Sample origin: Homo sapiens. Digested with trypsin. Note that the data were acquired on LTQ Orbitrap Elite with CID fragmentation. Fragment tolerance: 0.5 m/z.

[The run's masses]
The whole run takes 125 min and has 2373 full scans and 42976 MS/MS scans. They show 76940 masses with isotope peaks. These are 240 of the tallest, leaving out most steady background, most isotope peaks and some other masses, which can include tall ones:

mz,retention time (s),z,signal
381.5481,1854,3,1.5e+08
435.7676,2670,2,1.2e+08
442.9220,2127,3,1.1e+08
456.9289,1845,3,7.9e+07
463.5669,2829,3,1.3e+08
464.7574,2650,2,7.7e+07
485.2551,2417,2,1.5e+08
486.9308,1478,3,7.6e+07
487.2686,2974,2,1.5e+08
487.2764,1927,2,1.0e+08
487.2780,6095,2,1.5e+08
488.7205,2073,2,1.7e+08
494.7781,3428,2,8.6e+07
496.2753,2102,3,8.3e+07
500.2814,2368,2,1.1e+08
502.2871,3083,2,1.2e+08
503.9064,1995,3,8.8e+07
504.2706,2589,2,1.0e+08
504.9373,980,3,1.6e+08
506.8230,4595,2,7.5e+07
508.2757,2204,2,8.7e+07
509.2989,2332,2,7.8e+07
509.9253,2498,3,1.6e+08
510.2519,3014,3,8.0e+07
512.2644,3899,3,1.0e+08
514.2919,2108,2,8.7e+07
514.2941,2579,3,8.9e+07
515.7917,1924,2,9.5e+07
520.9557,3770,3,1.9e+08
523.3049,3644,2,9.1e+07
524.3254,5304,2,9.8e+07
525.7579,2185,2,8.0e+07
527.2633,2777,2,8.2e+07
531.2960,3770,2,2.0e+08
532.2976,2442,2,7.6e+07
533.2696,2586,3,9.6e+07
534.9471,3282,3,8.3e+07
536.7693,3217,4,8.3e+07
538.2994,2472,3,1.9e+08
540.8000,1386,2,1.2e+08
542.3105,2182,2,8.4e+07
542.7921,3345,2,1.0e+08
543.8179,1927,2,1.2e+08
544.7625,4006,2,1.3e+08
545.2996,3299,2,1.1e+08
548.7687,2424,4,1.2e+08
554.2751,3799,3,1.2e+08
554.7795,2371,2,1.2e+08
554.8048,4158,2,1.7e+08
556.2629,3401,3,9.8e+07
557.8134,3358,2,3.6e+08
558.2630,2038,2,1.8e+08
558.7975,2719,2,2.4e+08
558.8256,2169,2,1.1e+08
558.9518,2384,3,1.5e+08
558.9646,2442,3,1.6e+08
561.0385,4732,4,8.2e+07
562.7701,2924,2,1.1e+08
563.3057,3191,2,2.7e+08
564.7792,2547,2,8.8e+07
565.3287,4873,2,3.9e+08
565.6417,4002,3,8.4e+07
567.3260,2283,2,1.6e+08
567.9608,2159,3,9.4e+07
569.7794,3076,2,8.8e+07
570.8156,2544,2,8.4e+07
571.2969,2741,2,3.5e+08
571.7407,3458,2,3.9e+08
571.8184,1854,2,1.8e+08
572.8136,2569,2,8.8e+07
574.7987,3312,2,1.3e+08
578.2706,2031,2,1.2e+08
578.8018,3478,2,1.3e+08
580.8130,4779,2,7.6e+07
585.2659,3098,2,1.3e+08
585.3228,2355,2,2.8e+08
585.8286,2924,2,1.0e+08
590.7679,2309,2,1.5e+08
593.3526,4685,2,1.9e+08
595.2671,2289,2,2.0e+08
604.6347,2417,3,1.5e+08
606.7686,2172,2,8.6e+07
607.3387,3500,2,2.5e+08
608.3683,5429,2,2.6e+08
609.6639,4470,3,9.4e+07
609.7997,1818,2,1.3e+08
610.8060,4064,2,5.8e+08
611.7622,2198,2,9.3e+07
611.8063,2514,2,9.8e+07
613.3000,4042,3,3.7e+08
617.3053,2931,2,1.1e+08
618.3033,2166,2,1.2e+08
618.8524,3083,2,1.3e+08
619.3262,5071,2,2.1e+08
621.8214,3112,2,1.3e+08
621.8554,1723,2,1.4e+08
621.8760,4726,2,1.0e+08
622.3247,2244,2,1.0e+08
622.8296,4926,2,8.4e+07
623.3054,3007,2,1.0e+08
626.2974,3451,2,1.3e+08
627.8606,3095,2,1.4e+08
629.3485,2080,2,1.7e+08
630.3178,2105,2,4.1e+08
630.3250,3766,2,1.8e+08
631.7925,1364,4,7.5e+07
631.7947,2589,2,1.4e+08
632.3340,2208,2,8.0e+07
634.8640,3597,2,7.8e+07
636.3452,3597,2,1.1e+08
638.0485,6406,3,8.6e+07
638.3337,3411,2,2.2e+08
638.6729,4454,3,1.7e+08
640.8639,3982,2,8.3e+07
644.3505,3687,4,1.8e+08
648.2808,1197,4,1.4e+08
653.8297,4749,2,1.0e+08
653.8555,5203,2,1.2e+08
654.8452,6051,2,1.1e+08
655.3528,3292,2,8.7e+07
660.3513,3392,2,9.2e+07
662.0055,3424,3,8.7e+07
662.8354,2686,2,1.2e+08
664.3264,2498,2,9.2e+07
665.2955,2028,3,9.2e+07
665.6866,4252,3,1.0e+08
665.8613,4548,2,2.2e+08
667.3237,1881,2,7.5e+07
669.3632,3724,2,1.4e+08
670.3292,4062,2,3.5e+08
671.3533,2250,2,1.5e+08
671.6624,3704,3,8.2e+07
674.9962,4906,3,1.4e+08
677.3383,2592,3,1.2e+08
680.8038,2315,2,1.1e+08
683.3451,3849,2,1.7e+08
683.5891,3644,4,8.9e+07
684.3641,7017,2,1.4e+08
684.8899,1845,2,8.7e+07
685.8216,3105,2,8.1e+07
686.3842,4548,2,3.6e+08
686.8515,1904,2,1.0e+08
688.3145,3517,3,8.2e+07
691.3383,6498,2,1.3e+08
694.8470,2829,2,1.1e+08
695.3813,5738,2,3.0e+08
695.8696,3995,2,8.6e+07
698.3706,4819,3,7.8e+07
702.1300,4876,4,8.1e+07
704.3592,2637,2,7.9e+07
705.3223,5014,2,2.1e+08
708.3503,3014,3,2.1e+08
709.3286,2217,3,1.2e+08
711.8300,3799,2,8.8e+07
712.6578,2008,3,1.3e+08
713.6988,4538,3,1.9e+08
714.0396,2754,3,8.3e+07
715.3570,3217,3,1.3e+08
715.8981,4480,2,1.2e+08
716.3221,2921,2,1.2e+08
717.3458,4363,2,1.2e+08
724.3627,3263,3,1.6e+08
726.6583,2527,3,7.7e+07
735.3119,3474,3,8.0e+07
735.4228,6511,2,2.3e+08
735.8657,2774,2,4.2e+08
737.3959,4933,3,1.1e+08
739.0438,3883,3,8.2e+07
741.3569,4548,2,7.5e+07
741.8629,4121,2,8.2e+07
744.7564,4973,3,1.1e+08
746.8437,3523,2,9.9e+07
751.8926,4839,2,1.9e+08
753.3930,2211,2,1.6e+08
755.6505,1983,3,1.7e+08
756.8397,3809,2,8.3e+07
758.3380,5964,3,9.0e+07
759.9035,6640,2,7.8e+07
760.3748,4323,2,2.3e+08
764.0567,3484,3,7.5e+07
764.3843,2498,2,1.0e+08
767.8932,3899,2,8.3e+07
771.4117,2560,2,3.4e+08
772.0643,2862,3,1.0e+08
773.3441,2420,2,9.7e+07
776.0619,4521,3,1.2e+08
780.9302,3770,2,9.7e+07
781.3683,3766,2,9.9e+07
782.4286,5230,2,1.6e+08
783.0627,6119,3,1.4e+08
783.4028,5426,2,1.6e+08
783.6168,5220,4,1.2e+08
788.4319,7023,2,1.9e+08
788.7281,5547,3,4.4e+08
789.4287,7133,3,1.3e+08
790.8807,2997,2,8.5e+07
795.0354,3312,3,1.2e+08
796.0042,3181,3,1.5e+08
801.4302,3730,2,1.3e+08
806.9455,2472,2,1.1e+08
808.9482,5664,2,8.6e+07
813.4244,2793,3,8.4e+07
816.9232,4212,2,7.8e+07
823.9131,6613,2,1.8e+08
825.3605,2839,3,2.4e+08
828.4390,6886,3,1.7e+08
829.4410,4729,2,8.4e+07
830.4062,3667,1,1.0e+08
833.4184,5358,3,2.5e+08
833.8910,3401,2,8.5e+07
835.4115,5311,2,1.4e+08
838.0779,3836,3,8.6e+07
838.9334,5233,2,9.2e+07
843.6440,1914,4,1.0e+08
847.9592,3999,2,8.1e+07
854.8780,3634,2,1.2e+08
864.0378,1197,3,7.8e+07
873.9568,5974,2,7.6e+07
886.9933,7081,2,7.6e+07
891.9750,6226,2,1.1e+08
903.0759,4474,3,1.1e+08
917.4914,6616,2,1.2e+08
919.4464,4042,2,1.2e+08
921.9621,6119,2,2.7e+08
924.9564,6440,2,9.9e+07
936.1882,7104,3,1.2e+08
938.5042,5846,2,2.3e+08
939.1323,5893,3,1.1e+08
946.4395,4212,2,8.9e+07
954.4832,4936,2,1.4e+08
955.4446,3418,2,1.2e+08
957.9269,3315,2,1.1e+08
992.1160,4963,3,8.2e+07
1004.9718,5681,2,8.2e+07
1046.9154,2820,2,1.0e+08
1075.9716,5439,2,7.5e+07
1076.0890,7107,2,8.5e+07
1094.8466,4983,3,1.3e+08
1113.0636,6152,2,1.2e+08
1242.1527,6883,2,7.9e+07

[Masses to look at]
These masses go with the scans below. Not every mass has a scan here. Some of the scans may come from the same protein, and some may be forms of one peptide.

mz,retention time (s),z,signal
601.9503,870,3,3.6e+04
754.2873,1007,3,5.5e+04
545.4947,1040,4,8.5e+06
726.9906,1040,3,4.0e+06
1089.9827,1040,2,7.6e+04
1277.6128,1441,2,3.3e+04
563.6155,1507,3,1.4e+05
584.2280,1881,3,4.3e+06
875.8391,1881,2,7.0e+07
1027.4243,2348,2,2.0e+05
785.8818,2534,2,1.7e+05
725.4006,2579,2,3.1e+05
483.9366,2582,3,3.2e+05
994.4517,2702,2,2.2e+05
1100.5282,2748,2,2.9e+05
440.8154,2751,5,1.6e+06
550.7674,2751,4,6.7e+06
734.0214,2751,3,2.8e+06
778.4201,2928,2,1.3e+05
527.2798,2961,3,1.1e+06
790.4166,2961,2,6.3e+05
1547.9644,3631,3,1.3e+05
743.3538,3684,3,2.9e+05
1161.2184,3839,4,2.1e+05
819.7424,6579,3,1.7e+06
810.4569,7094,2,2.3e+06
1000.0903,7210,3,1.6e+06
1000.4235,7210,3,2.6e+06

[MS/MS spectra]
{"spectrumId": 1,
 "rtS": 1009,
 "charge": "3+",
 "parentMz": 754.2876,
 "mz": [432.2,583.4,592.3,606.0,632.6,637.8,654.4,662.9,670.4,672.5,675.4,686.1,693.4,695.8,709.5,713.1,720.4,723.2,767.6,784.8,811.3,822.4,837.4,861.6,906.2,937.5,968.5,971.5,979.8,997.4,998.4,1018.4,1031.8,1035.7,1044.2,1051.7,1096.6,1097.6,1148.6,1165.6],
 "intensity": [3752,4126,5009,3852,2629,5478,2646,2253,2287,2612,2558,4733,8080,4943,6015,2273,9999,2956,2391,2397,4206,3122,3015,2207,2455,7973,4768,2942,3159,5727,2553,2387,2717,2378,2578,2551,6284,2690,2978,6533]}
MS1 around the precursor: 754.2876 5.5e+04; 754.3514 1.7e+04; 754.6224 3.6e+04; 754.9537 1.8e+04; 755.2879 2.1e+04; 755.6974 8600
What each peak is: {"y3": 432.2, "y9^2": 583.4, "y4": 592.3, "b10^2": 606.0, "b11^2": 662.9, "y5-18": 675.4, "y5": 693.4, "y11^2": 713.1, "b12^2": 720.4, "b13^2": 784.8, "y6": 822.4, "b7": 837.4, "y7": 937.5, "b16^2": 979.8, "b8": 997.4, "b8 isotope": 998.4, "b17^2": 1044.2, "b9": 1096.6, "b9 isotope": 1097.6, "y9": 1165.6}
Suggested sequence: KC[+57.0215]C[+57.0215]YD[-18.0106]GAC[+57.0215]VNNDETC[+57.0215]EQR [0.85]; else something else [0.15]
Protein: Complement C5 (C5, P01031)

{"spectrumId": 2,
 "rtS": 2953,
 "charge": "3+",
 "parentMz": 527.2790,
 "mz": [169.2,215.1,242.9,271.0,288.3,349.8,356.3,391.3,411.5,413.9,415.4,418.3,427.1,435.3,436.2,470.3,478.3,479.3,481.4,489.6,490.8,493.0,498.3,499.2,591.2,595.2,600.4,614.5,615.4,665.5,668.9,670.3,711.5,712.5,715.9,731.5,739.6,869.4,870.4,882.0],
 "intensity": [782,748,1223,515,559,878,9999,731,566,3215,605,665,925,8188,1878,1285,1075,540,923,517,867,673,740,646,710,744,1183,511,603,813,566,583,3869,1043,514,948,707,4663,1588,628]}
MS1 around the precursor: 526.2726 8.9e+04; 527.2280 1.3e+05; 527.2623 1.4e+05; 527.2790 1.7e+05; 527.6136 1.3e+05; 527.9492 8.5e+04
What each peak is: {"y2": 288.3, "y6^2": 356.3, "y7^2": 413.9, "b9^2": 435.3, "y9^2": 490.8, "y4-17": 498.3, "b6": 600.4, "y5": 614.5, "y6": 711.5, "y6 isotope": 712.5, "y14-18^2": 715.9, "b9": 869.4, "b9 isotope": 870.4}
Suggested sequence: MGPKGEPGDPVNLLR [0.90]
Protein: Ficolin-3 (FCN3, O75636)

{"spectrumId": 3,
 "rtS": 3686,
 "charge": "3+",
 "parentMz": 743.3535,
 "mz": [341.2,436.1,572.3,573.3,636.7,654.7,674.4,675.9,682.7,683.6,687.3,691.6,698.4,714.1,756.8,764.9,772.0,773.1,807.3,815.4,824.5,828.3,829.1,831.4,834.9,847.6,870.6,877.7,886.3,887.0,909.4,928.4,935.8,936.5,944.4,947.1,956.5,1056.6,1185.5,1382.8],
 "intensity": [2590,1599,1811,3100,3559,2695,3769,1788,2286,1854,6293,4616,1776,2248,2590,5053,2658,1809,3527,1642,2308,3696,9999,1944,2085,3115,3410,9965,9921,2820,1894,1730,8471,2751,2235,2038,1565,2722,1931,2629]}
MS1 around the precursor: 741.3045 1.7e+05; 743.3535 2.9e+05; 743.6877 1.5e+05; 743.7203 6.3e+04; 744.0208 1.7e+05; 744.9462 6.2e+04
What each peak is: {"b3-18": 341.2, "y3": 436.1, "b5": 572.3, "y4": 573.3, "b16^3": 636.7, "y5": 687.3, "y11^2": 691.6, "y12^2": 764.9, "y6": 824.5, "b14^2": 828.3, "y13^2": 829.1, "b7": 847.6, "y14^2": 886.3, "y15^2": 935.8, "b8": 944.4, "y8": 1056.6, "y9": 1185.5}
Suggested sequence: [+27.9949]-GSWVNKFPVEMTHNHNFR [0.65]; else GS[+27.9949]WVNKFPVEMTHNHNFR [0.15]; else something else [0.20]
Protein: Heparin cofactor 2 (SERPIND1, P05546), if the peptide is right

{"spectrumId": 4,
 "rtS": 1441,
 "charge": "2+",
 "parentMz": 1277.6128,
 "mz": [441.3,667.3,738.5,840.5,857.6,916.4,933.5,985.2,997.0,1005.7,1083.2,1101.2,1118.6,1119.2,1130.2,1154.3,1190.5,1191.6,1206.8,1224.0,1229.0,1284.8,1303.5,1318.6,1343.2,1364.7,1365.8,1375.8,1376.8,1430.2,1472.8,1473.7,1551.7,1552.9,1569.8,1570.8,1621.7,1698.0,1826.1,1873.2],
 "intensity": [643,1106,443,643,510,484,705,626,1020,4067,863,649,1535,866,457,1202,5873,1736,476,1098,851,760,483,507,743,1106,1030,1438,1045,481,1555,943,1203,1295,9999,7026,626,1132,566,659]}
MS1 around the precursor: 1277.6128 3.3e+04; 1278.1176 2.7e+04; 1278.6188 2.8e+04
What each peak is: {"b8": 857.6, "y8-17": 916.4, "y8": 933.5, "y18^2": 1005.7, "y20^2": 1118.6, "y21^2": 1154.3, "y10": 1190.5, "y10 isotope": 1191.6, "y11": 1318.6, "b13": 1364.7, "b13 isotope": 1365.8, "y12": 1375.8, "y12 isotope": 1376.8, "y13": 1472.8, "y13 isotope": 1473.7, "y14-18": 1551.7, "y14": 1569.8, "y14 isotope": 1570.8, "b15": 1621.7, "y15": 1698.0, "y16": 1826.1}
Suggested sequence: C[+57.0215]SAPEPSQKPPGKPC[+57.0215]PGLAYEQR [0.99]
Protein: Properdin (CFP, P27918)

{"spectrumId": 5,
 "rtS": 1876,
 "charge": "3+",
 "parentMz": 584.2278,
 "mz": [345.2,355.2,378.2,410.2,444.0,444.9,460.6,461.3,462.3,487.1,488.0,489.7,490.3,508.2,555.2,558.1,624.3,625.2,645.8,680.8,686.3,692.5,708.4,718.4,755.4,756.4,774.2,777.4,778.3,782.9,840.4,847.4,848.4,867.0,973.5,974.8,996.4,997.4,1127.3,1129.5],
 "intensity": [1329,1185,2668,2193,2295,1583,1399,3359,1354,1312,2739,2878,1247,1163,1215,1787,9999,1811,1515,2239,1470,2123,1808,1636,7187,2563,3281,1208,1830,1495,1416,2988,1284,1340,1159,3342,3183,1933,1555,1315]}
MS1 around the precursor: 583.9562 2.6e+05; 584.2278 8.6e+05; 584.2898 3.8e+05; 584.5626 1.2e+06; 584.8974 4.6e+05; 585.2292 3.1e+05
What each peak is: {"a4": 345.2, "b4-18": 355.2, "y6^2": 378.2, "y7^2": 444.0, "y4": 461.3, "y4 isotope": 462.3, "b10-18^2": 489.7, "b11-18^2": 555.2, "y5": 624.3, "y5 isotope": 625.2, "b12^2": 645.8, "y12-18^2": 680.8, "y6": 755.4, "y6 isotope": 756.4, "b14^2": 774.2, "b8": 778.3, "y14^2": 782.9, "y15^2": 840.4, "y8": 973.5, "b10": 996.4, "b10 isotope": 997.4, "b11": 1127.3}
Suggested sequence: ADGESC[+57.0215]SASMMYQEGK [0.99]
Protein: Antithrombin-III (SERPINC1, P01008)

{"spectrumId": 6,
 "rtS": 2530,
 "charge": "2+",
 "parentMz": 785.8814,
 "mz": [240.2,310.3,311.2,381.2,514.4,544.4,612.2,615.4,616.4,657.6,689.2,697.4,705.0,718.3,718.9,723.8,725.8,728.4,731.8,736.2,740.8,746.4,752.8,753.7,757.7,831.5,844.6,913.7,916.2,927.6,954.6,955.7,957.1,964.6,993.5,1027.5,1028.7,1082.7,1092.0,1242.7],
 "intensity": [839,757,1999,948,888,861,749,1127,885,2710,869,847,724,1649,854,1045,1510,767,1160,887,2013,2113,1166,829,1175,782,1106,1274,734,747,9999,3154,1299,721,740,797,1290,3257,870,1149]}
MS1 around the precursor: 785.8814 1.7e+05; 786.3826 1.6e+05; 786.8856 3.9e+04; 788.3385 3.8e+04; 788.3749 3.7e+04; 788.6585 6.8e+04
What each peak is: {"b2-18": 240.2, "y2": 310.3, "b3-18": 311.2, "y3": 381.2, "b9^2": 514.4, "y4": 544.4, "y5": 615.4, "y11^2": 657.6, "b6-17": 697.4, "y6": 728.4, "y8": 954.6, "y8 isotope": 955.7, "b9": 1027.5, "y9": 1082.7, "y10": 1242.7}
Suggested sequence: [+27.9949]-QTAC[+57.0215]KPEIAYAYK [0.90]
Protein: Complement C5 (C5, P01031)

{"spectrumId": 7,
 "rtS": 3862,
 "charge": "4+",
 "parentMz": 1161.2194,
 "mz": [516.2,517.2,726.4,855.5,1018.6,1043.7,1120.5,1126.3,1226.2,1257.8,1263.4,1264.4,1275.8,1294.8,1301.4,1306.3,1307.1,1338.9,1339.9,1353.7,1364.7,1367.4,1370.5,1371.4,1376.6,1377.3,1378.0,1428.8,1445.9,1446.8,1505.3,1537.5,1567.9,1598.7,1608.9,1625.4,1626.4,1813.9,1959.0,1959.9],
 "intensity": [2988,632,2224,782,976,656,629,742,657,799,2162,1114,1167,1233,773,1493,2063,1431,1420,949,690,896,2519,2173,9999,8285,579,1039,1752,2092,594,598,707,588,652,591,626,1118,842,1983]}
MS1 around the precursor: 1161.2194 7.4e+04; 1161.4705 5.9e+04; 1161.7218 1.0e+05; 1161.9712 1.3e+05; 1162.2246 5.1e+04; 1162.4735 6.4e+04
What each peak is: {"y5": 516.2, "y5 isotope": 517.2, "y7": 726.4, "y8": 855.5, "y9": 1018.6, "b21^2": 1226.2, "b32^3": 1263.4, "b22^2": 1275.8, "b33^3": 1306.3, "b34^3": 1338.9, "b23^2": 1353.7, "b35-18^3 or b35-17^3": 1370.5, "b35^3": 1376.6, "b12": 1428.8, "b25^2": 1445.9, "b27^2": 1567.9, "y28-18^2": 1598.7, "b28^2": 1625.4, "b33^2": 1959.0}
Suggested sequence: HLVC[+57.0215]N[+0.9840]GDQDC[+57.0215]LDGSDEDDC[+57.0215]EDVRAIDEDC[+57.0215]SQYEPIPGSQK [0.60]; else something else [0.40]
Protein: Complement component C8 alpha chain (C8A, P07357), if the peptide is right

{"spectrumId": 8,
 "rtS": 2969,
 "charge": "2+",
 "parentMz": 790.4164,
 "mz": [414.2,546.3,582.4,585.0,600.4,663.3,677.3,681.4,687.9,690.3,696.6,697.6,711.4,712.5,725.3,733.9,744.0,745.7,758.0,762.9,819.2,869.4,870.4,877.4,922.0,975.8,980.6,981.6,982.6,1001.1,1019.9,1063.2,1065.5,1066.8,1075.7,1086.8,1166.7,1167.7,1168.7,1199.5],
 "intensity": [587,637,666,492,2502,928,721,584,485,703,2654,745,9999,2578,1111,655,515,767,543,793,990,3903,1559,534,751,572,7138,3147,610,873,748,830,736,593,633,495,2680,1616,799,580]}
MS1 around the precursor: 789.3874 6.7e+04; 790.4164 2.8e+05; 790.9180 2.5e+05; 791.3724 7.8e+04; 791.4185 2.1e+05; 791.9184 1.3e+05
Same neutral mass as scan 2, at another charge and at about the same time. Recurring here: scan 2's b6, b9 and y6.
What each peak is: {"b4": 414.2, "b6-18": 582.4, "b6": 600.4, "y13^2": 696.6, "y6": 711.4, "y6 isotope": 712.5, "y14^2": 725.3, "b9": 869.4, "b9 isotope": 870.4, "y9": 980.6, "y9 isotope": 981.6, "b11": 1065.5, "y11": 1166.7, "y11 isotope": 1167.7}
Suggested sequence: MGPKGEPGDPVNLLR [0.99]
Protein: Ficolin-3 (FCN3, O75636)

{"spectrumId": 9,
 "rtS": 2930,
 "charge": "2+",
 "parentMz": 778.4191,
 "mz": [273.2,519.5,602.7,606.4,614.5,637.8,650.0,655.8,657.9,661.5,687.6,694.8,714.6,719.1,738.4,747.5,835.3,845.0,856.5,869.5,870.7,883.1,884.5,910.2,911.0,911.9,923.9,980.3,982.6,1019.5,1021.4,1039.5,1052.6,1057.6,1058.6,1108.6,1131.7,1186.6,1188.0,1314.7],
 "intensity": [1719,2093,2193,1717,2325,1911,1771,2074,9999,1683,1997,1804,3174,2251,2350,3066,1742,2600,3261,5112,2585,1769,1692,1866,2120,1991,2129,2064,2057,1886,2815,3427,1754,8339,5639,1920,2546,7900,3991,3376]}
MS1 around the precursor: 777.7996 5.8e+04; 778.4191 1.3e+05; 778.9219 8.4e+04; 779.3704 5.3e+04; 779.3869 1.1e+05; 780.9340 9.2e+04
What each peak is: {"y11^2": 657.9, "b6": 687.6, "y12^2": 714.6, "y6-18": 738.4, "y7": 869.5, "y7 isotope": 870.7, "y8-18 or b9-18": 982.6, "y9": 1057.6, "y9 isotope": 1058.6, "b10": 1131.7, "y10": 1186.6, "y11": 1314.7}
Suggested sequence: KLKEGMLSIMSYR [0.99]
Protein: Complement C5 (C5, P01031)

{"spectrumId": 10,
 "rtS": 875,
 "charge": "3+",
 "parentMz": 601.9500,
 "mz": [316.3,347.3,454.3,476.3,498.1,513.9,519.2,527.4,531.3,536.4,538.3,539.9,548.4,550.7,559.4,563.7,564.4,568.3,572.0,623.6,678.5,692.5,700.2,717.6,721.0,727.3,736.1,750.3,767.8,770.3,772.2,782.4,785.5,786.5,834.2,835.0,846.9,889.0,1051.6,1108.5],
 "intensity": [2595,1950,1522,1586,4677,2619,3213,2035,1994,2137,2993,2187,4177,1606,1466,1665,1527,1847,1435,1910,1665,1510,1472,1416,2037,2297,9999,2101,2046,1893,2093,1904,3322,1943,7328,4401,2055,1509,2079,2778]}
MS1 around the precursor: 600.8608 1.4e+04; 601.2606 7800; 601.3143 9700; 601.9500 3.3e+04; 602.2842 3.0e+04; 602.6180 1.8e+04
What each peak is: {"b3-18": 316.3, "y3": 347.3, "b9^2": 454.3, "y9^2": 498.1, "y5": 519.2, "a5": 531.3, "b5": 559.4, "y12^2": 623.6, "y13-18^2 or b6-18": 678.5, "y14^2": 736.1, "y7": 750.3, "y15^2": 785.5, "y16^2": 834.2, "y10": 1051.6, "y11": 1108.5}
Suggested sequence: HPVPQHGGPFC[+57.0215]AGDATR [0.99]
Protein: Properdin (CFP, P27918)

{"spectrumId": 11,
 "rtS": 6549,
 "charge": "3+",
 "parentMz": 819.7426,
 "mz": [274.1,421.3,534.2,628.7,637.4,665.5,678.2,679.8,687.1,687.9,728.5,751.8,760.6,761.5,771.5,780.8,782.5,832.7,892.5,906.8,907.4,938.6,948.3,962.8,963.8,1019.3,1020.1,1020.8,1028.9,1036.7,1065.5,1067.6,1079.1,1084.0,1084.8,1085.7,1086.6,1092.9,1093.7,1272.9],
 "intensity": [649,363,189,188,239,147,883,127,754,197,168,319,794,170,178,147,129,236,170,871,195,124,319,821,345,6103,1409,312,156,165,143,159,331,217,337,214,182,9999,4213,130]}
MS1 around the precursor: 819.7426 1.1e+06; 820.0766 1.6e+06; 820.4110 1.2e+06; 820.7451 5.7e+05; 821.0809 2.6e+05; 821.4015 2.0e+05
What each peak is: {"y3": 274.1, "y4": 421.3, "b12^2": 637.4, "b13-18^2": 678.2, "b13^2": 687.1, "b14^2": 760.6, "b16^2": 832.7, "b18^2": 962.8, "b19^2": 1019.3, "b20^2": 1092.9}
Suggested sequence: KGHIYQGSEADSVFSGFLIFPSA [0.90]
Protein: Complement C1q subcomponent subunit A (C1QA, P02745)

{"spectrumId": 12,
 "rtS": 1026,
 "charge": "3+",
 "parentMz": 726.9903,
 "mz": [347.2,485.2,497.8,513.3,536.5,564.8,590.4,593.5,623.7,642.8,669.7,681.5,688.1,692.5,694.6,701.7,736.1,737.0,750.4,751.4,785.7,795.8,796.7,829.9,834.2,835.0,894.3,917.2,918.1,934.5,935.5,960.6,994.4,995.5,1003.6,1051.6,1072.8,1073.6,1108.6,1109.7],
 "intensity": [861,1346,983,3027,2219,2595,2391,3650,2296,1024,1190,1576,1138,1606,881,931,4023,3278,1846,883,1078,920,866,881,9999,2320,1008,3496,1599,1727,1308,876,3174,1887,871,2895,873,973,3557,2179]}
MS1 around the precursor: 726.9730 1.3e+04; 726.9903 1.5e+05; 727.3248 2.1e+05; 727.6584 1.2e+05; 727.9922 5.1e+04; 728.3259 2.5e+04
Against scan 10, the neutral mass is about 375.12 Da heavier. Recurring here: scan 10's y7, y9^2, y10, y11, y12^2, y14^2, y15^2 and y16^2. Shifted by that mass: scan 10's b5 to 934.5 (b8 here).
What each peak is: {"y3": 347.2, "a4 or y14-18^3": 485.2, "y9^2": 497.8, "b4": 513.3, "b9^2": 536.5, "b10^2": 564.8, "y6": 590.4, "b11^2": 593.5, "y12^2": 623.7, "y14^2": 736.1, "y7": 750.4, "y7 isotope": 751.4, "y15^2": 785.7, "y16^2": 834.2, "b17^2": 917.2, "b8": 934.5, "b8 isotope": 935.5, "y9": 994.4, "y9 isotope": 995.5, "y10": 1051.6, "y11": 1108.6, "y11 isotope": 1109.7}
Suggested sequence: TC[+57.0215]NHPVPQHGGPFC[+57.0215]AGDATR [0.99]
Protein: Properdin (CFP, P27918)

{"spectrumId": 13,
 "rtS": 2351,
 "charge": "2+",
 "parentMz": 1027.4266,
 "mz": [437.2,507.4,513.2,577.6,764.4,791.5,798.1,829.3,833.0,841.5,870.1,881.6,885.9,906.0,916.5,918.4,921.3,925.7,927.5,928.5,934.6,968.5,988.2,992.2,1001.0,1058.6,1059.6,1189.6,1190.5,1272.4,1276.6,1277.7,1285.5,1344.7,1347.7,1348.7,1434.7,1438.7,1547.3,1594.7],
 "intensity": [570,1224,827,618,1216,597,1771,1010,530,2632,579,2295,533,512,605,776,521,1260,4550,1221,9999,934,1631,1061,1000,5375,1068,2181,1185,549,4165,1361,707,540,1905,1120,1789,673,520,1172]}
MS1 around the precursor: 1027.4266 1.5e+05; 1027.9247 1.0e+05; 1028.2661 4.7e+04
Against scan 5, the neutral mass is about 303.18 Da heavier. Shifted by that mass, divided by the ion's charge: scan 5's y4 to 764.4 (y6 here), y5 to 927.5 (y7 here), y6 to 1058.6 (y8 here), y8 to 1276.6 (y10 here), y14^2 to 934.6 (y16^2 here).
What each peak is: {"y4": 507.4, "y6": 764.4, "y13^2": 798.1, "y14^2": 841.5, "y15^2": 906.0, "y16-18^2": 925.7, "y7": 927.5, "y7 isotope": 928.5, "y16^2": 934.6, "y17^2": 992.2, "y8": 1058.6, "y8 isotope": 1059.6, "y9": 1189.6, "y9 isotope": 1190.5, "b12-18": 1272.4, "y10": 1276.6, "y10 isotope": 1277.7, "y11": 1347.7, "y11 isotope": 1348.7, "y12": 1434.7, "y13": 1594.7}
Suggested sequence: ADGESC[+57.0215]SASMMYQEGKFR [0.99]
Protein: Antithrombin-III (SERPINC1, P01008)

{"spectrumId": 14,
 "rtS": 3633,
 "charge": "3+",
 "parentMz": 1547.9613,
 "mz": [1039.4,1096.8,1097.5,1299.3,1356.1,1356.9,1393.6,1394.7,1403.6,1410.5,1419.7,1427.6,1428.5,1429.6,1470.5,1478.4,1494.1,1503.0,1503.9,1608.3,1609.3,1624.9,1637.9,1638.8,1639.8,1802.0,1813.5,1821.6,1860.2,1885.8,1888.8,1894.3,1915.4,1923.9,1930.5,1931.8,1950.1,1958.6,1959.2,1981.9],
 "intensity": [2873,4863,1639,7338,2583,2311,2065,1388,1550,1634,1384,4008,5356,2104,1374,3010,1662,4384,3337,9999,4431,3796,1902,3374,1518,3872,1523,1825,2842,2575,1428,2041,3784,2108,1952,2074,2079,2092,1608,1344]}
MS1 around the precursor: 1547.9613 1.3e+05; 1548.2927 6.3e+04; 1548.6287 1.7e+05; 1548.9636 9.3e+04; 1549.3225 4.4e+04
What each peak is: {"b9": 1039.4, "y19^2": 1096.8, "y23^2": 1356.1, "y12": 1393.6, "y12 isotope": 1394.7, "b12-17": 1410.5, "b12": 1427.6, "y25^2": 1478.4, "b26^2": 1503.0, "b28^2": 1624.9, "y14": 1637.9, "y31^2": 1802.0, "b17": 1930.5, "b33^2": 1958.6}
Suggested sequence: HLVC[+57.0215]NGDQDC[+57.0215]LDGSDEDDC[+57.0215]EDVRAIDEDC[+57.0215]SQYEPIPGSQK as its M+1 isotope [0.20]; else HLVC[+57.0215]NGDQDC[+57.0215]LDGSDEDDC[+57.0215]EDVRAIDEDC[+57.0215]SQ[+0.9840]YEPIPGSQK [0.15]; else HLVC[+57.0215]N[+0.9840]GDQDC[+57.0215]LDGSDEDDC[+57.0215]EDVRAIDEDC[+57.0215]SQYEPIPGSQK [0.05]; else something else [0.60]
Protein: Complement component C8 alpha chain (C8A, P07357), if the peptide is right

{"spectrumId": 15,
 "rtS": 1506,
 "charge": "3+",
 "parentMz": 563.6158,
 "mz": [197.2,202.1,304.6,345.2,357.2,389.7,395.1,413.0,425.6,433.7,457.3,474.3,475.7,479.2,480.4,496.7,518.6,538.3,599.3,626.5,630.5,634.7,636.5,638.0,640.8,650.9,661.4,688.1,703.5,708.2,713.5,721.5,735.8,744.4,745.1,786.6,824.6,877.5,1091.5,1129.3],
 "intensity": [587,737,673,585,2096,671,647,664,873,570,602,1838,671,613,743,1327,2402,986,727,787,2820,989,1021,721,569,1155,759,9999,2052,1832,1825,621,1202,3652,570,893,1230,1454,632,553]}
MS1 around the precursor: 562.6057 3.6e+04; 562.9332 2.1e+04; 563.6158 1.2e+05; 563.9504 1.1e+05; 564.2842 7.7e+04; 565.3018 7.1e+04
What each peak is: {"b2": 202.1, "y7^2": 357.2, "y14^3": 496.7, "y6": 626.5, "y12^2": 630.5, "y13^2": 688.1, "b14^2": 703.5, "y7": 713.5, "y14-18^2 or y14-17^2": 735.8, "y14^2": 744.4, "b8": 877.5}
Suggested sequence: SNLN[+0.9840]GRYAVSEAAAHK [0.85]; else something else [0.15]
Protein: Ficolin-3 (FCN3, O75636)

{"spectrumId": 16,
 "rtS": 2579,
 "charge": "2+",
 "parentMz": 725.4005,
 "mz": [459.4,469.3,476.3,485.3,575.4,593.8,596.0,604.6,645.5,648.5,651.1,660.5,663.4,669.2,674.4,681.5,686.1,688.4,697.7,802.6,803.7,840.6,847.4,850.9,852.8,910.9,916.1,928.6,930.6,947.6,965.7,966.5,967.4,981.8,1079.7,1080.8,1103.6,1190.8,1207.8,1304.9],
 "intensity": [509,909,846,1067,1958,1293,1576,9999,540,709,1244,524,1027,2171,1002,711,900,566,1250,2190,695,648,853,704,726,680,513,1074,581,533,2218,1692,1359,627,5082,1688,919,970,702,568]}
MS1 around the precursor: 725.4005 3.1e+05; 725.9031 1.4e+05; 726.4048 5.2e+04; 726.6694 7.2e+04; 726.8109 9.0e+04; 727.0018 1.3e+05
What each peak is: {"y4-17": 459.4, "y4": 476.3, "b4": 485.3, "y5": 575.4, "y10^2": 604.6, "b5": 648.5, "y11^2": 669.2, "y6": 688.4, "y7": 802.6, "y7 isotope": 803.7, "y8-18": 947.6, "y8": 965.7, "y8 isotope": 966.5, "y9": 1079.7, "y9 isotope": 1080.8, "b9": 1103.6, "b10 or y10-17": 1190.8, "y10": 1207.8}
Suggested sequence: LEKNYNLVESLK [0.99]
Protein: Heparin cofactor 2 (SERPIND1, P05546)

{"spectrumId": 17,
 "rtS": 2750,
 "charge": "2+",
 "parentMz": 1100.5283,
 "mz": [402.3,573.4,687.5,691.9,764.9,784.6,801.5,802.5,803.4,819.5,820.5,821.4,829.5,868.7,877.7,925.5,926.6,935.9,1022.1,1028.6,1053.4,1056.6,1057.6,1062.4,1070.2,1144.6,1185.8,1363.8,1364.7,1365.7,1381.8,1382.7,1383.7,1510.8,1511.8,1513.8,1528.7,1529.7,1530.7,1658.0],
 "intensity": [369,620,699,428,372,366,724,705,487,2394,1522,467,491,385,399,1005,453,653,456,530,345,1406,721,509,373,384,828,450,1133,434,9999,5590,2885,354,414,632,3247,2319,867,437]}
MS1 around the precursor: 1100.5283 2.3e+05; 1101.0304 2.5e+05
What each peak is: {"a4": 402.3, "y4": 573.4, "y5": 687.5, "y12^2": 764.9, "b7-18": 801.5, "b7": 819.5, "b7 isotope": 820.5, "y7": 925.5, "y7 isotope": 926.6, "y16^2": 1028.6, "y8": 1056.6, "y8 isotope": 1057.6, "b10": 1144.6, "y9": 1185.8, "y11-18": 1363.8, "y11-17": 1364.7, "y11-17 isotope": 1365.7, "y11": 1381.8, "y11 isotope": 1382.7, "y12-18": 1510.8, "y12-17": 1511.8, "b13": 1513.8, "y12": 1528.7, "y12 isotope": 1529.7}
Suggested sequence: GSWVNKFPVEMTHNHNFR [0.99]
Protein: Heparin cofactor 2 (SERPIND1, P05546)

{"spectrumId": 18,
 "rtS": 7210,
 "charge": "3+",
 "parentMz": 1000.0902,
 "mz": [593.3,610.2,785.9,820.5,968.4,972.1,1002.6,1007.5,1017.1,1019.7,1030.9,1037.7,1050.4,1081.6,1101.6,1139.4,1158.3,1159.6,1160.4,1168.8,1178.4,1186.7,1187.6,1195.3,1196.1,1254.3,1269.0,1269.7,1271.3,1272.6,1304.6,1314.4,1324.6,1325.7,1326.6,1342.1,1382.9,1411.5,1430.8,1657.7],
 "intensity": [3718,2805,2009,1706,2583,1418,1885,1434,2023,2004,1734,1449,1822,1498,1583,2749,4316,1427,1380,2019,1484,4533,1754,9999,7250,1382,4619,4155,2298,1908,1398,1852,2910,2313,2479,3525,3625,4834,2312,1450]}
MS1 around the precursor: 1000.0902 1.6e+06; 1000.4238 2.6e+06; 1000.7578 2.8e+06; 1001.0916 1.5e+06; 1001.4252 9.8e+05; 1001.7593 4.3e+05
What each peak is: {"y5": 610.2, "b18-18^2": 1007.5, "b10": 1158.3, "b21^2": 1195.3, "b11-17": 1254.3, "b22^2": 1269.0, "b11": 1271.3, "y11": 1314.4, "b12": 1342.1, "y12-18": 1411.5}
Suggested sequence: DTTC[+57.0215]SSC[+57.0215]QAFLANLDEFAEDIFLNGC[+57.0215] [0.60]; else something else [0.40]
Protein: Complement C5 (C5, P01031), if the peptide is right

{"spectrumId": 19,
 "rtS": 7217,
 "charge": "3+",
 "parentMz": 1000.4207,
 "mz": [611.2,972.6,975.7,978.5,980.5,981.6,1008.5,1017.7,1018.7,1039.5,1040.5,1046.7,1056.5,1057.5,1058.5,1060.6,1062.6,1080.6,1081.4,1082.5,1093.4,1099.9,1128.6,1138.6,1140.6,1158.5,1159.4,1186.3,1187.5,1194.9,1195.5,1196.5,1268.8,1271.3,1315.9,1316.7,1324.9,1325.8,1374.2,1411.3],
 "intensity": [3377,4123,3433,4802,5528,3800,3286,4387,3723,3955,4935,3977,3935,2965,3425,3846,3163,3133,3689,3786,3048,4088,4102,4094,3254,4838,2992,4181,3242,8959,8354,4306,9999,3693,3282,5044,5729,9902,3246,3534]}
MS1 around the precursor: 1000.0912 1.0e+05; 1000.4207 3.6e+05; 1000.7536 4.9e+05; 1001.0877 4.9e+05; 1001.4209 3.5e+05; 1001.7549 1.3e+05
What each peak is: {"y5": 611.2, "y9": 1039.5, "b19^2": 1081.4, "b20^2": 1138.6, "b10": 1158.5, "b10 isotope": 1159.4, "y10": 1186.3, "y10 isotope": 1187.5, "b21^2": 1194.9, "b22^2": 1268.8, "b11": 1271.3, "b23^2": 1324.9, "b25^2": 1411.3}
Suggested sequence: DTTC[+57.0215]SSC[+57.0215]QAFLANLDEFAEDIFLN[+0.9840]GC[+57.0215] [0.55]; else something else [0.45]
Protein: Complement C5 (C5, P01031), if the peptide is right

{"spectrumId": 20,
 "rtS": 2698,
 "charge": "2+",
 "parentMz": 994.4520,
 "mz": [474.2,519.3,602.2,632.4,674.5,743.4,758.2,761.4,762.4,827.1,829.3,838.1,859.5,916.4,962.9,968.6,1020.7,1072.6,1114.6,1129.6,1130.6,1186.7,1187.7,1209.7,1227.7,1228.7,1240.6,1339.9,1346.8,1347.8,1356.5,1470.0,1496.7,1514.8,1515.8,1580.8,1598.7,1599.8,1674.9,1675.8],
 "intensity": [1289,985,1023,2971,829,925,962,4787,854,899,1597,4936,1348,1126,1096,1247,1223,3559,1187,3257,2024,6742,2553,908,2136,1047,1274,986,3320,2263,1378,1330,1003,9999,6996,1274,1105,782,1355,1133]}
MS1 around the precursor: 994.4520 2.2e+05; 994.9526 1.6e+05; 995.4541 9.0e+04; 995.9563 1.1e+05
What each peak is: {"b5": 474.2, "y4": 519.3, "y5": 632.4, "y6-18": 743.4, "y14^2": 758.2, "y6": 761.4, "y6 isotope": 762.4, "y15^2": 838.1, "b9": 859.5, "b10": 916.4, "y9": 1072.6, "b12": 1114.6, "y10": 1129.6, "y10 isotope": 1130.6, "y11": 1186.7, "y11 isotope": 1187.7, "b13-18": 1209.7, "b13": 1227.7, "b13 isotope": 1228.7, "y12": 1346.8, "y12 isotope": 1347.8, "b14": 1356.5, "y14-18": 1496.7, "y14": 1514.8, "y14 isotope": 1515.8, "b16-18": 1580.8, "b16": 1598.7, "b16 isotope": 1599.8, "y15": 1674.9, "y15 isotope": 1675.8}
Suggested sequence: AGGQC[+57.0215]PAC[+57.0215]GGPTLELESQR [0.99]
Protein: Inhibin beta C chain (INHBC, P55103)

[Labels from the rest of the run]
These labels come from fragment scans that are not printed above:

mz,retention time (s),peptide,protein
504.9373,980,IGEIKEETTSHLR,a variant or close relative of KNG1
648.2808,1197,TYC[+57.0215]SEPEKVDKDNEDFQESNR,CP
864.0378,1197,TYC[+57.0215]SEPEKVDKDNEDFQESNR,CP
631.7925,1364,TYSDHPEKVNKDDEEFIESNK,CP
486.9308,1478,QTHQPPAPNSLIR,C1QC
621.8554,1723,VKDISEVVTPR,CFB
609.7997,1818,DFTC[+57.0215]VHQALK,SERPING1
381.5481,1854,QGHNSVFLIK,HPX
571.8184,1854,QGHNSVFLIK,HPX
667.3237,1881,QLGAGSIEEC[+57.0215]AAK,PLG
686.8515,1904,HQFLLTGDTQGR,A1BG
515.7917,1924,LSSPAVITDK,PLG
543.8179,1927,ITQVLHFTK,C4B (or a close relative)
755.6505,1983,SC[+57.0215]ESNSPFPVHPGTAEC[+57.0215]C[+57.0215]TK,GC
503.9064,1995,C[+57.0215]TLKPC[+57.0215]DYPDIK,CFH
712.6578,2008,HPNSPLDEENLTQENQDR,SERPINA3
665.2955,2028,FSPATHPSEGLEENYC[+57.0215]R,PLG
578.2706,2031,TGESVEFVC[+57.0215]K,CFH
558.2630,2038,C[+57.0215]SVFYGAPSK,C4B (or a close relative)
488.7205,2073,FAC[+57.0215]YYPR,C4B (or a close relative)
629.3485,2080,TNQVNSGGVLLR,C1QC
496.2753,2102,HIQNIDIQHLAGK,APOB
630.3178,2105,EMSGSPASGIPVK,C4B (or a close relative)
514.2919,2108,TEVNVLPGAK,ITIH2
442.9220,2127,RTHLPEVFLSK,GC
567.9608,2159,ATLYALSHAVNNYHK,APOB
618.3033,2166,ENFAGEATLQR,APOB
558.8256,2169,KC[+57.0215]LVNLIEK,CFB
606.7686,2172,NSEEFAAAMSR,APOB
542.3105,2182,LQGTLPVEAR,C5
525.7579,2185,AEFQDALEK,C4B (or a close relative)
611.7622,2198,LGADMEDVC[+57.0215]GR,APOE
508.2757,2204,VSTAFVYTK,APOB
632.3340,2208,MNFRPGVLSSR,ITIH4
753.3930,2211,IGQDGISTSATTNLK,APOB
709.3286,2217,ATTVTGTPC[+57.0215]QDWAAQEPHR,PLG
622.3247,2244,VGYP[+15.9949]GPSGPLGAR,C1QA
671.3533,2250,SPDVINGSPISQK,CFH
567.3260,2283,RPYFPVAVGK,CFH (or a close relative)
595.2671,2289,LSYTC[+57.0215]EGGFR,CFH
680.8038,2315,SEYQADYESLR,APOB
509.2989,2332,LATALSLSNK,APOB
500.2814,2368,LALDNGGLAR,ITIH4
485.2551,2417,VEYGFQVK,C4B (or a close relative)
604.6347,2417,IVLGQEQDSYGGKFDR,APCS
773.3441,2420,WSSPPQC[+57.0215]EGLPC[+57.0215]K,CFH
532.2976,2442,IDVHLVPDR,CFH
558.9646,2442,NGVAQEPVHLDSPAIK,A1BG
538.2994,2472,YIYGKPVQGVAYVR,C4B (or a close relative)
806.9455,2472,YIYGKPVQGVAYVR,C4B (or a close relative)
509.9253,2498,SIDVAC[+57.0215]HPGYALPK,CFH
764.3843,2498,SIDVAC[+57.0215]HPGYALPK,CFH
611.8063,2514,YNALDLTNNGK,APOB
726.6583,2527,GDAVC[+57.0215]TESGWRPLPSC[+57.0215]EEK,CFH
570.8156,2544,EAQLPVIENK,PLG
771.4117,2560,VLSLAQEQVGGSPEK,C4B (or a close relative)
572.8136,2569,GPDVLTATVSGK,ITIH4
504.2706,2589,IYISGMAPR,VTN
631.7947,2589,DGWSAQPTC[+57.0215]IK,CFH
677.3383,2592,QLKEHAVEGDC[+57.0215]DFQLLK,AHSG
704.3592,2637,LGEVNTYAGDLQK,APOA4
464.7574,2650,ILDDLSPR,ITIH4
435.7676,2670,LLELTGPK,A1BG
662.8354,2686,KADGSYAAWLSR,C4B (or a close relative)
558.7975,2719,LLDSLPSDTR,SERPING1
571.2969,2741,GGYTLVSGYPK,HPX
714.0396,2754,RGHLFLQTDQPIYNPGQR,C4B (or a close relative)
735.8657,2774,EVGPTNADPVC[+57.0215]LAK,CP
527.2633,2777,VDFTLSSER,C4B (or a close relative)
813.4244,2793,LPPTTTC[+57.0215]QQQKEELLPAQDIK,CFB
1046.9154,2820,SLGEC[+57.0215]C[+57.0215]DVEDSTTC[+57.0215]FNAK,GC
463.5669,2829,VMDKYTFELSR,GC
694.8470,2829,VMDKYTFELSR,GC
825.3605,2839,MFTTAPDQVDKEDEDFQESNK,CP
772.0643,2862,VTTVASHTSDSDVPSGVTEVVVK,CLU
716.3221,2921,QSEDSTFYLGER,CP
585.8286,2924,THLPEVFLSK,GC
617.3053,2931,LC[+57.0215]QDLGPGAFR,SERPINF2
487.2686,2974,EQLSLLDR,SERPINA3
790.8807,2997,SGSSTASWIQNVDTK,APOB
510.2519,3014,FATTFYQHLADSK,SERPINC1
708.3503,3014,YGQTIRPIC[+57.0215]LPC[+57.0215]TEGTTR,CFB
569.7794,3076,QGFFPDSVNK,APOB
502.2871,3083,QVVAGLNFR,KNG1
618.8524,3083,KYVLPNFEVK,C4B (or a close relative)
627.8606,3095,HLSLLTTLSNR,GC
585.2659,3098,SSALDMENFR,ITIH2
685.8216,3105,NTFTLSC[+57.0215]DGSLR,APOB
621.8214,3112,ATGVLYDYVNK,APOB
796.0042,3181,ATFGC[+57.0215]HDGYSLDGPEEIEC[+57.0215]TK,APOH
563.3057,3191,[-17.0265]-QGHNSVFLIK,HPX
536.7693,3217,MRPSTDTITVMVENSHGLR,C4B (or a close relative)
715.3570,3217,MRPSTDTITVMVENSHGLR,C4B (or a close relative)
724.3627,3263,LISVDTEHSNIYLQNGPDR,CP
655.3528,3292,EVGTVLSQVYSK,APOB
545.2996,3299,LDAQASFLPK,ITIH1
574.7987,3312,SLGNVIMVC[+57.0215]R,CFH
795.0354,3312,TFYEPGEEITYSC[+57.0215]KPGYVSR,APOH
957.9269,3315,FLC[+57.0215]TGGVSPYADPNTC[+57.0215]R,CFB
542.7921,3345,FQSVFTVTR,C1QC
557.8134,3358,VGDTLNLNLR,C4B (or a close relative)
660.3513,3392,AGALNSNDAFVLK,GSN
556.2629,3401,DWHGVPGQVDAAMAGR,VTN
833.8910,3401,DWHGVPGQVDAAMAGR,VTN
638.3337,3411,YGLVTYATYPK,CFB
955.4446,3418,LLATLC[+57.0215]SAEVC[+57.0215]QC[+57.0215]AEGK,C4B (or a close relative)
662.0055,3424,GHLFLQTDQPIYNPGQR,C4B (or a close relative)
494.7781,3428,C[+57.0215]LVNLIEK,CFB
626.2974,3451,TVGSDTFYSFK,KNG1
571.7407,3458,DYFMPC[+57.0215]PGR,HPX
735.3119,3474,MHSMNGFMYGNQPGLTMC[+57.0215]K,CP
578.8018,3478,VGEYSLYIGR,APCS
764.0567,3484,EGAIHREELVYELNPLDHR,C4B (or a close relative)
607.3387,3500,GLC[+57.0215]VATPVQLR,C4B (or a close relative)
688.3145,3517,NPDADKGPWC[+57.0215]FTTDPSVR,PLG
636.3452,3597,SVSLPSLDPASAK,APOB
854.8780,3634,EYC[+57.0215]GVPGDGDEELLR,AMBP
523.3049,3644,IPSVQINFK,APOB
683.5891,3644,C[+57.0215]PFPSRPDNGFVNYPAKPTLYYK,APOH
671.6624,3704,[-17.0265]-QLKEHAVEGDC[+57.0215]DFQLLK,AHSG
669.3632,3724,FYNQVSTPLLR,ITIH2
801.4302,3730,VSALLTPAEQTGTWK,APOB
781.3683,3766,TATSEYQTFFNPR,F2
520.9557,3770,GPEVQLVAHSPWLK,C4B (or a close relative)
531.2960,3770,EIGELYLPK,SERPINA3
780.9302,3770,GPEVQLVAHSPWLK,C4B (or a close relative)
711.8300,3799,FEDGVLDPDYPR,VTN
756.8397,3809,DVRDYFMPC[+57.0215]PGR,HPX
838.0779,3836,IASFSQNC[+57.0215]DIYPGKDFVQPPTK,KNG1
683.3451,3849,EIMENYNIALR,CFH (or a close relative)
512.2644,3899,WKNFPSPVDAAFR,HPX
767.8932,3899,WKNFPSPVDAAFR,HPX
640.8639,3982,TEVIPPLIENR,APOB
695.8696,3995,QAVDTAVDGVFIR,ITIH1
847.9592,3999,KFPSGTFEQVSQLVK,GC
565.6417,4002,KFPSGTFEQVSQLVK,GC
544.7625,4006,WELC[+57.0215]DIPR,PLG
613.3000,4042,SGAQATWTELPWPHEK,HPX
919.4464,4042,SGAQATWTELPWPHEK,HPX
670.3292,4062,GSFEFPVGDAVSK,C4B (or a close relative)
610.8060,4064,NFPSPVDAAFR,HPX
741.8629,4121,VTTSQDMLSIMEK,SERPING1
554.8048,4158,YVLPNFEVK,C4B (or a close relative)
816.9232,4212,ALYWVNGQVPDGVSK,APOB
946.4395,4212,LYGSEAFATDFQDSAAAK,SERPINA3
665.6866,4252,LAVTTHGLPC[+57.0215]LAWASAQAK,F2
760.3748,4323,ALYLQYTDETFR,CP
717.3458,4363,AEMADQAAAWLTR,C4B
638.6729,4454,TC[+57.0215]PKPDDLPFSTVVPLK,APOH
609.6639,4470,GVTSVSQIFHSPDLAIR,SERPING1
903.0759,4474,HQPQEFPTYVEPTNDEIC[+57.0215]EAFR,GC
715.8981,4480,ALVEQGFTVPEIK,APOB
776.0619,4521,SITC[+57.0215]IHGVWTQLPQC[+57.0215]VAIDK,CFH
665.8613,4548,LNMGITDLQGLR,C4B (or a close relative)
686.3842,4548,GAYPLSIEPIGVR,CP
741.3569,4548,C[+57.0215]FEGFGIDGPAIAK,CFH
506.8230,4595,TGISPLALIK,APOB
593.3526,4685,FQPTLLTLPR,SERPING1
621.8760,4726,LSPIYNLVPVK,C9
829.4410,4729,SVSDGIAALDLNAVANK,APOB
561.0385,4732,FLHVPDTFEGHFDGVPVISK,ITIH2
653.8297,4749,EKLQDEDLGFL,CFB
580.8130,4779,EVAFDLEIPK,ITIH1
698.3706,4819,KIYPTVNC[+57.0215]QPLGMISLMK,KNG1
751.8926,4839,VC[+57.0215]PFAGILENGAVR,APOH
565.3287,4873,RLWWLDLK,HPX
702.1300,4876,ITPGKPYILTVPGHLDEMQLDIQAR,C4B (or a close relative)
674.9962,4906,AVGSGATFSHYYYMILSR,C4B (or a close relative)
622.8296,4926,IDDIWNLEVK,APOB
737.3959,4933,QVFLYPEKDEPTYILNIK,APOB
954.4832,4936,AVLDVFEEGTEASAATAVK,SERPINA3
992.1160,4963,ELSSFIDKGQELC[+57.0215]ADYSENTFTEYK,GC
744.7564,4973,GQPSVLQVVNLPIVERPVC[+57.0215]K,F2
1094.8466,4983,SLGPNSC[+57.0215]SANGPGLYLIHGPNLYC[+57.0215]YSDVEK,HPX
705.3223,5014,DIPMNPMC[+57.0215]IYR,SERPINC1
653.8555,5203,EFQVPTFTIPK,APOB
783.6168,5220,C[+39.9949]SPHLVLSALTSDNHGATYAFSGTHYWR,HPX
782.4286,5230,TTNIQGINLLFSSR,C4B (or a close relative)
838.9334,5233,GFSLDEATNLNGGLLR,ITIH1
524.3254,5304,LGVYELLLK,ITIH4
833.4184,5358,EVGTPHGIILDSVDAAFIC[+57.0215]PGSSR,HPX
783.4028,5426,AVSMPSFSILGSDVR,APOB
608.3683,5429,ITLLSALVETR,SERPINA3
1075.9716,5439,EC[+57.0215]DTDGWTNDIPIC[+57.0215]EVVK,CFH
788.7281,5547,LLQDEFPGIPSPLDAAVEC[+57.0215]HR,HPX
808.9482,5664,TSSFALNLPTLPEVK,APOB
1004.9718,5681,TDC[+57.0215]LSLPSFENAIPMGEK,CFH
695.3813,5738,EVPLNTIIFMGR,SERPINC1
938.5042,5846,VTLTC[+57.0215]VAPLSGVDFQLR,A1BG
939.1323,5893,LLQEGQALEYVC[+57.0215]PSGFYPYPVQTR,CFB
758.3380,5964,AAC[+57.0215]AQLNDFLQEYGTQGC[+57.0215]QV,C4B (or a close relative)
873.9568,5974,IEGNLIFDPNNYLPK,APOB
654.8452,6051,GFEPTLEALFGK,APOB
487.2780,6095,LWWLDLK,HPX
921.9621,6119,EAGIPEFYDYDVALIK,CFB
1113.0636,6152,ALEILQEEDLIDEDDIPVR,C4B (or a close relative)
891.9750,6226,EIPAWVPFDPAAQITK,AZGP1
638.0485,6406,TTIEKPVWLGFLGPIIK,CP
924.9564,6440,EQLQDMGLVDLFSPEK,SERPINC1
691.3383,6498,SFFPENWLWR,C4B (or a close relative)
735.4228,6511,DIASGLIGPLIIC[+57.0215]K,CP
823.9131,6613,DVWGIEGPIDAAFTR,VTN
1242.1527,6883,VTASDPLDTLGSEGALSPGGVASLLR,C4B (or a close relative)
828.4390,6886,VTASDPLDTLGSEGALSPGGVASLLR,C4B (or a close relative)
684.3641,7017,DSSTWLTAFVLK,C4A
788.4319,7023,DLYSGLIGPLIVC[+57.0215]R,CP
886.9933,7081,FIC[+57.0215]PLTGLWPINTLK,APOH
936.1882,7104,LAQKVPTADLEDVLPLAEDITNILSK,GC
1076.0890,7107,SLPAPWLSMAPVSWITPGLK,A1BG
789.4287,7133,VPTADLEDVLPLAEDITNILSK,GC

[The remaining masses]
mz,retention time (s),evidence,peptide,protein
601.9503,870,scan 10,HPVPQHGGPFC[+57.0215]AGDATR,CFP
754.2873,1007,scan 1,KC[+57.0215]C[+57.0215]YD[-18.0106]GAC[+57.0215]VNNDETC[+57.0215]EQR,C5
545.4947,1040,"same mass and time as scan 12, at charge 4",TC[+57.0215]NHPVPQHGGPFC[+57.0215]AGDATR,CFP
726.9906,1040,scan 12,TC[+57.0215]NHPVPQHGGPFC[+57.0215]AGDATR,CFP
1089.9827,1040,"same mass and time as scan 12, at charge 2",TC[+57.0215]NHPVPQHGGPFC[+57.0215]AGDATR,CFP
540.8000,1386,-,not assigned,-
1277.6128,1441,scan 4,C[+57.0215]SAPEPSQKPPGKPC[+57.0215]PGLAYEQR,CFP
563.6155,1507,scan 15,SNLN[+0.9840]GRYAVSEAAAHK,FCN3
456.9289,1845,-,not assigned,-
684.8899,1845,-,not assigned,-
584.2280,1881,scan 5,ADGESC[+57.0215]SASMMYQEGK,SERPINC1
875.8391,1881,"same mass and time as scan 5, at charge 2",ADGESC[+57.0215]SASMMYQEGK,SERPINC1
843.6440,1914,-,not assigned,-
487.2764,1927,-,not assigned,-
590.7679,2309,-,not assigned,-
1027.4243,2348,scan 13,ADGESC[+57.0215]SASMMYQEGKFR,SERPINC1
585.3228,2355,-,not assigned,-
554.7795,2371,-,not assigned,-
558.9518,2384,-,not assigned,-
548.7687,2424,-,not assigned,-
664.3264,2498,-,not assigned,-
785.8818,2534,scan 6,[+27.9949]-QTAC[+57.0215]KPEIAYAYK,C5
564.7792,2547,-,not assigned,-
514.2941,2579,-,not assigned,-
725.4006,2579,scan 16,LEKNYNLVESLK,SERPIND1
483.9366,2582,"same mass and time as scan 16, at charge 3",LEKNYNLVESLK,SERPIND1
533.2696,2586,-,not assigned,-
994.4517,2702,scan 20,AGGQC[+57.0215]PAC[+57.0215]GGPTLELESQR,INHBC
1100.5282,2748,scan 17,GSWVNKFPVEMTHNHNFR,SERPIND1
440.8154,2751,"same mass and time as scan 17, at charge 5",GSWVNKFPVEMTHNHNFR,SERPIND1
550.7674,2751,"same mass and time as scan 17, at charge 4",GSWVNKFPVEMTHNHNFR,SERPIND1
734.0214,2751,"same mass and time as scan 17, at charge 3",GSWVNKFPVEMTHNHNFR,SERPIND1
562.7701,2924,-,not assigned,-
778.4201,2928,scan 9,KLKEGMLSIMSYR,C5
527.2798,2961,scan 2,MGPKGEPGDPVNLLR,FCN3
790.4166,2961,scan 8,MGPKGEPGDPVNLLR,FCN3
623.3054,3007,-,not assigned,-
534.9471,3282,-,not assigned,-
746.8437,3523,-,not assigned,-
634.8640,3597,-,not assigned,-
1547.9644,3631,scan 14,HLVC[+57.0215]NGDQDC[+57.0215]LDGSDEDDC[+57.0215]EDVRAIDEDC[+57.0215]SQYEPIPGSQK as its M+1 isotope (only a guess),"C8A, if the peptide is right"
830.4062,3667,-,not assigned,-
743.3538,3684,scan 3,[+27.9949]-GSWVNKFPVEMTHNHNFR (uncertain),"SERPIND1, if the peptide is right"
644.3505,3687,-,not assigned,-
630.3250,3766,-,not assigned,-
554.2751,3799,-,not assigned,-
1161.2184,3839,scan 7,HLVC[+57.0215]N[+0.9840]GDQDC[+57.0215]LDGSDEDDC[+57.0215]EDVRAIDEDC[+57.0215]SQYEPIPGSQK (uncertain),"C8A, if the peptide is right"
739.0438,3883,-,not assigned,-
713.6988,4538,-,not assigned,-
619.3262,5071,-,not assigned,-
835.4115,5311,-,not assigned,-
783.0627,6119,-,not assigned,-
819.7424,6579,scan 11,KGHIYQGSEADSVFSGFLIFPSA,C1QA
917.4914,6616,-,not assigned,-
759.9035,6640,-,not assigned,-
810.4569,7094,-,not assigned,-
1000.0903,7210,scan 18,DTTC[+57.0215]SSC[+57.0215]QAFLANLDEFAEDIFLNGC[+57.0215] (uncertain),"C5, if the peptide is right"
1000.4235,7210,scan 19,DTTC[+57.0215]SSC[+57.0215]QAFLANLDEFAEDIFLN[+0.9840]GC[+57.0215] (uncertain),"C5, if the peptide is right"

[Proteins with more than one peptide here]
- Scans 1, 6 and 9: 3 peptides of Complement C5 (C5, P01031). These scans cover residues 697-714, 1048-1060 and 1550-1562 of its 1676 residues. Scans 18 and 19 may belong here too.
- Scans 2, 8 and 15: 2 peptides of Ficolin-3 (FCN3, O75636). These scans cover residues 71-85 and 261-276 of its 299 residues.
- Scans 4, 10 and 12: 3 peptides of Properdin (CFP, P27918). These scans cover residues 224-246 and 283-302 of its 469 residues.
- Scans 5 and 13: 2 peptides of Antithrombin-III (SERPINC1, P01008). These scans cover residues 274-291 of its 464 residues.
- Scans 16 and 17: 2 peptides of Heparin cofactor 2 (SERPIND1, P05546). These scans cover residues 297-314 and 399-410 of its 499 residues. Scan 3 may belong here too.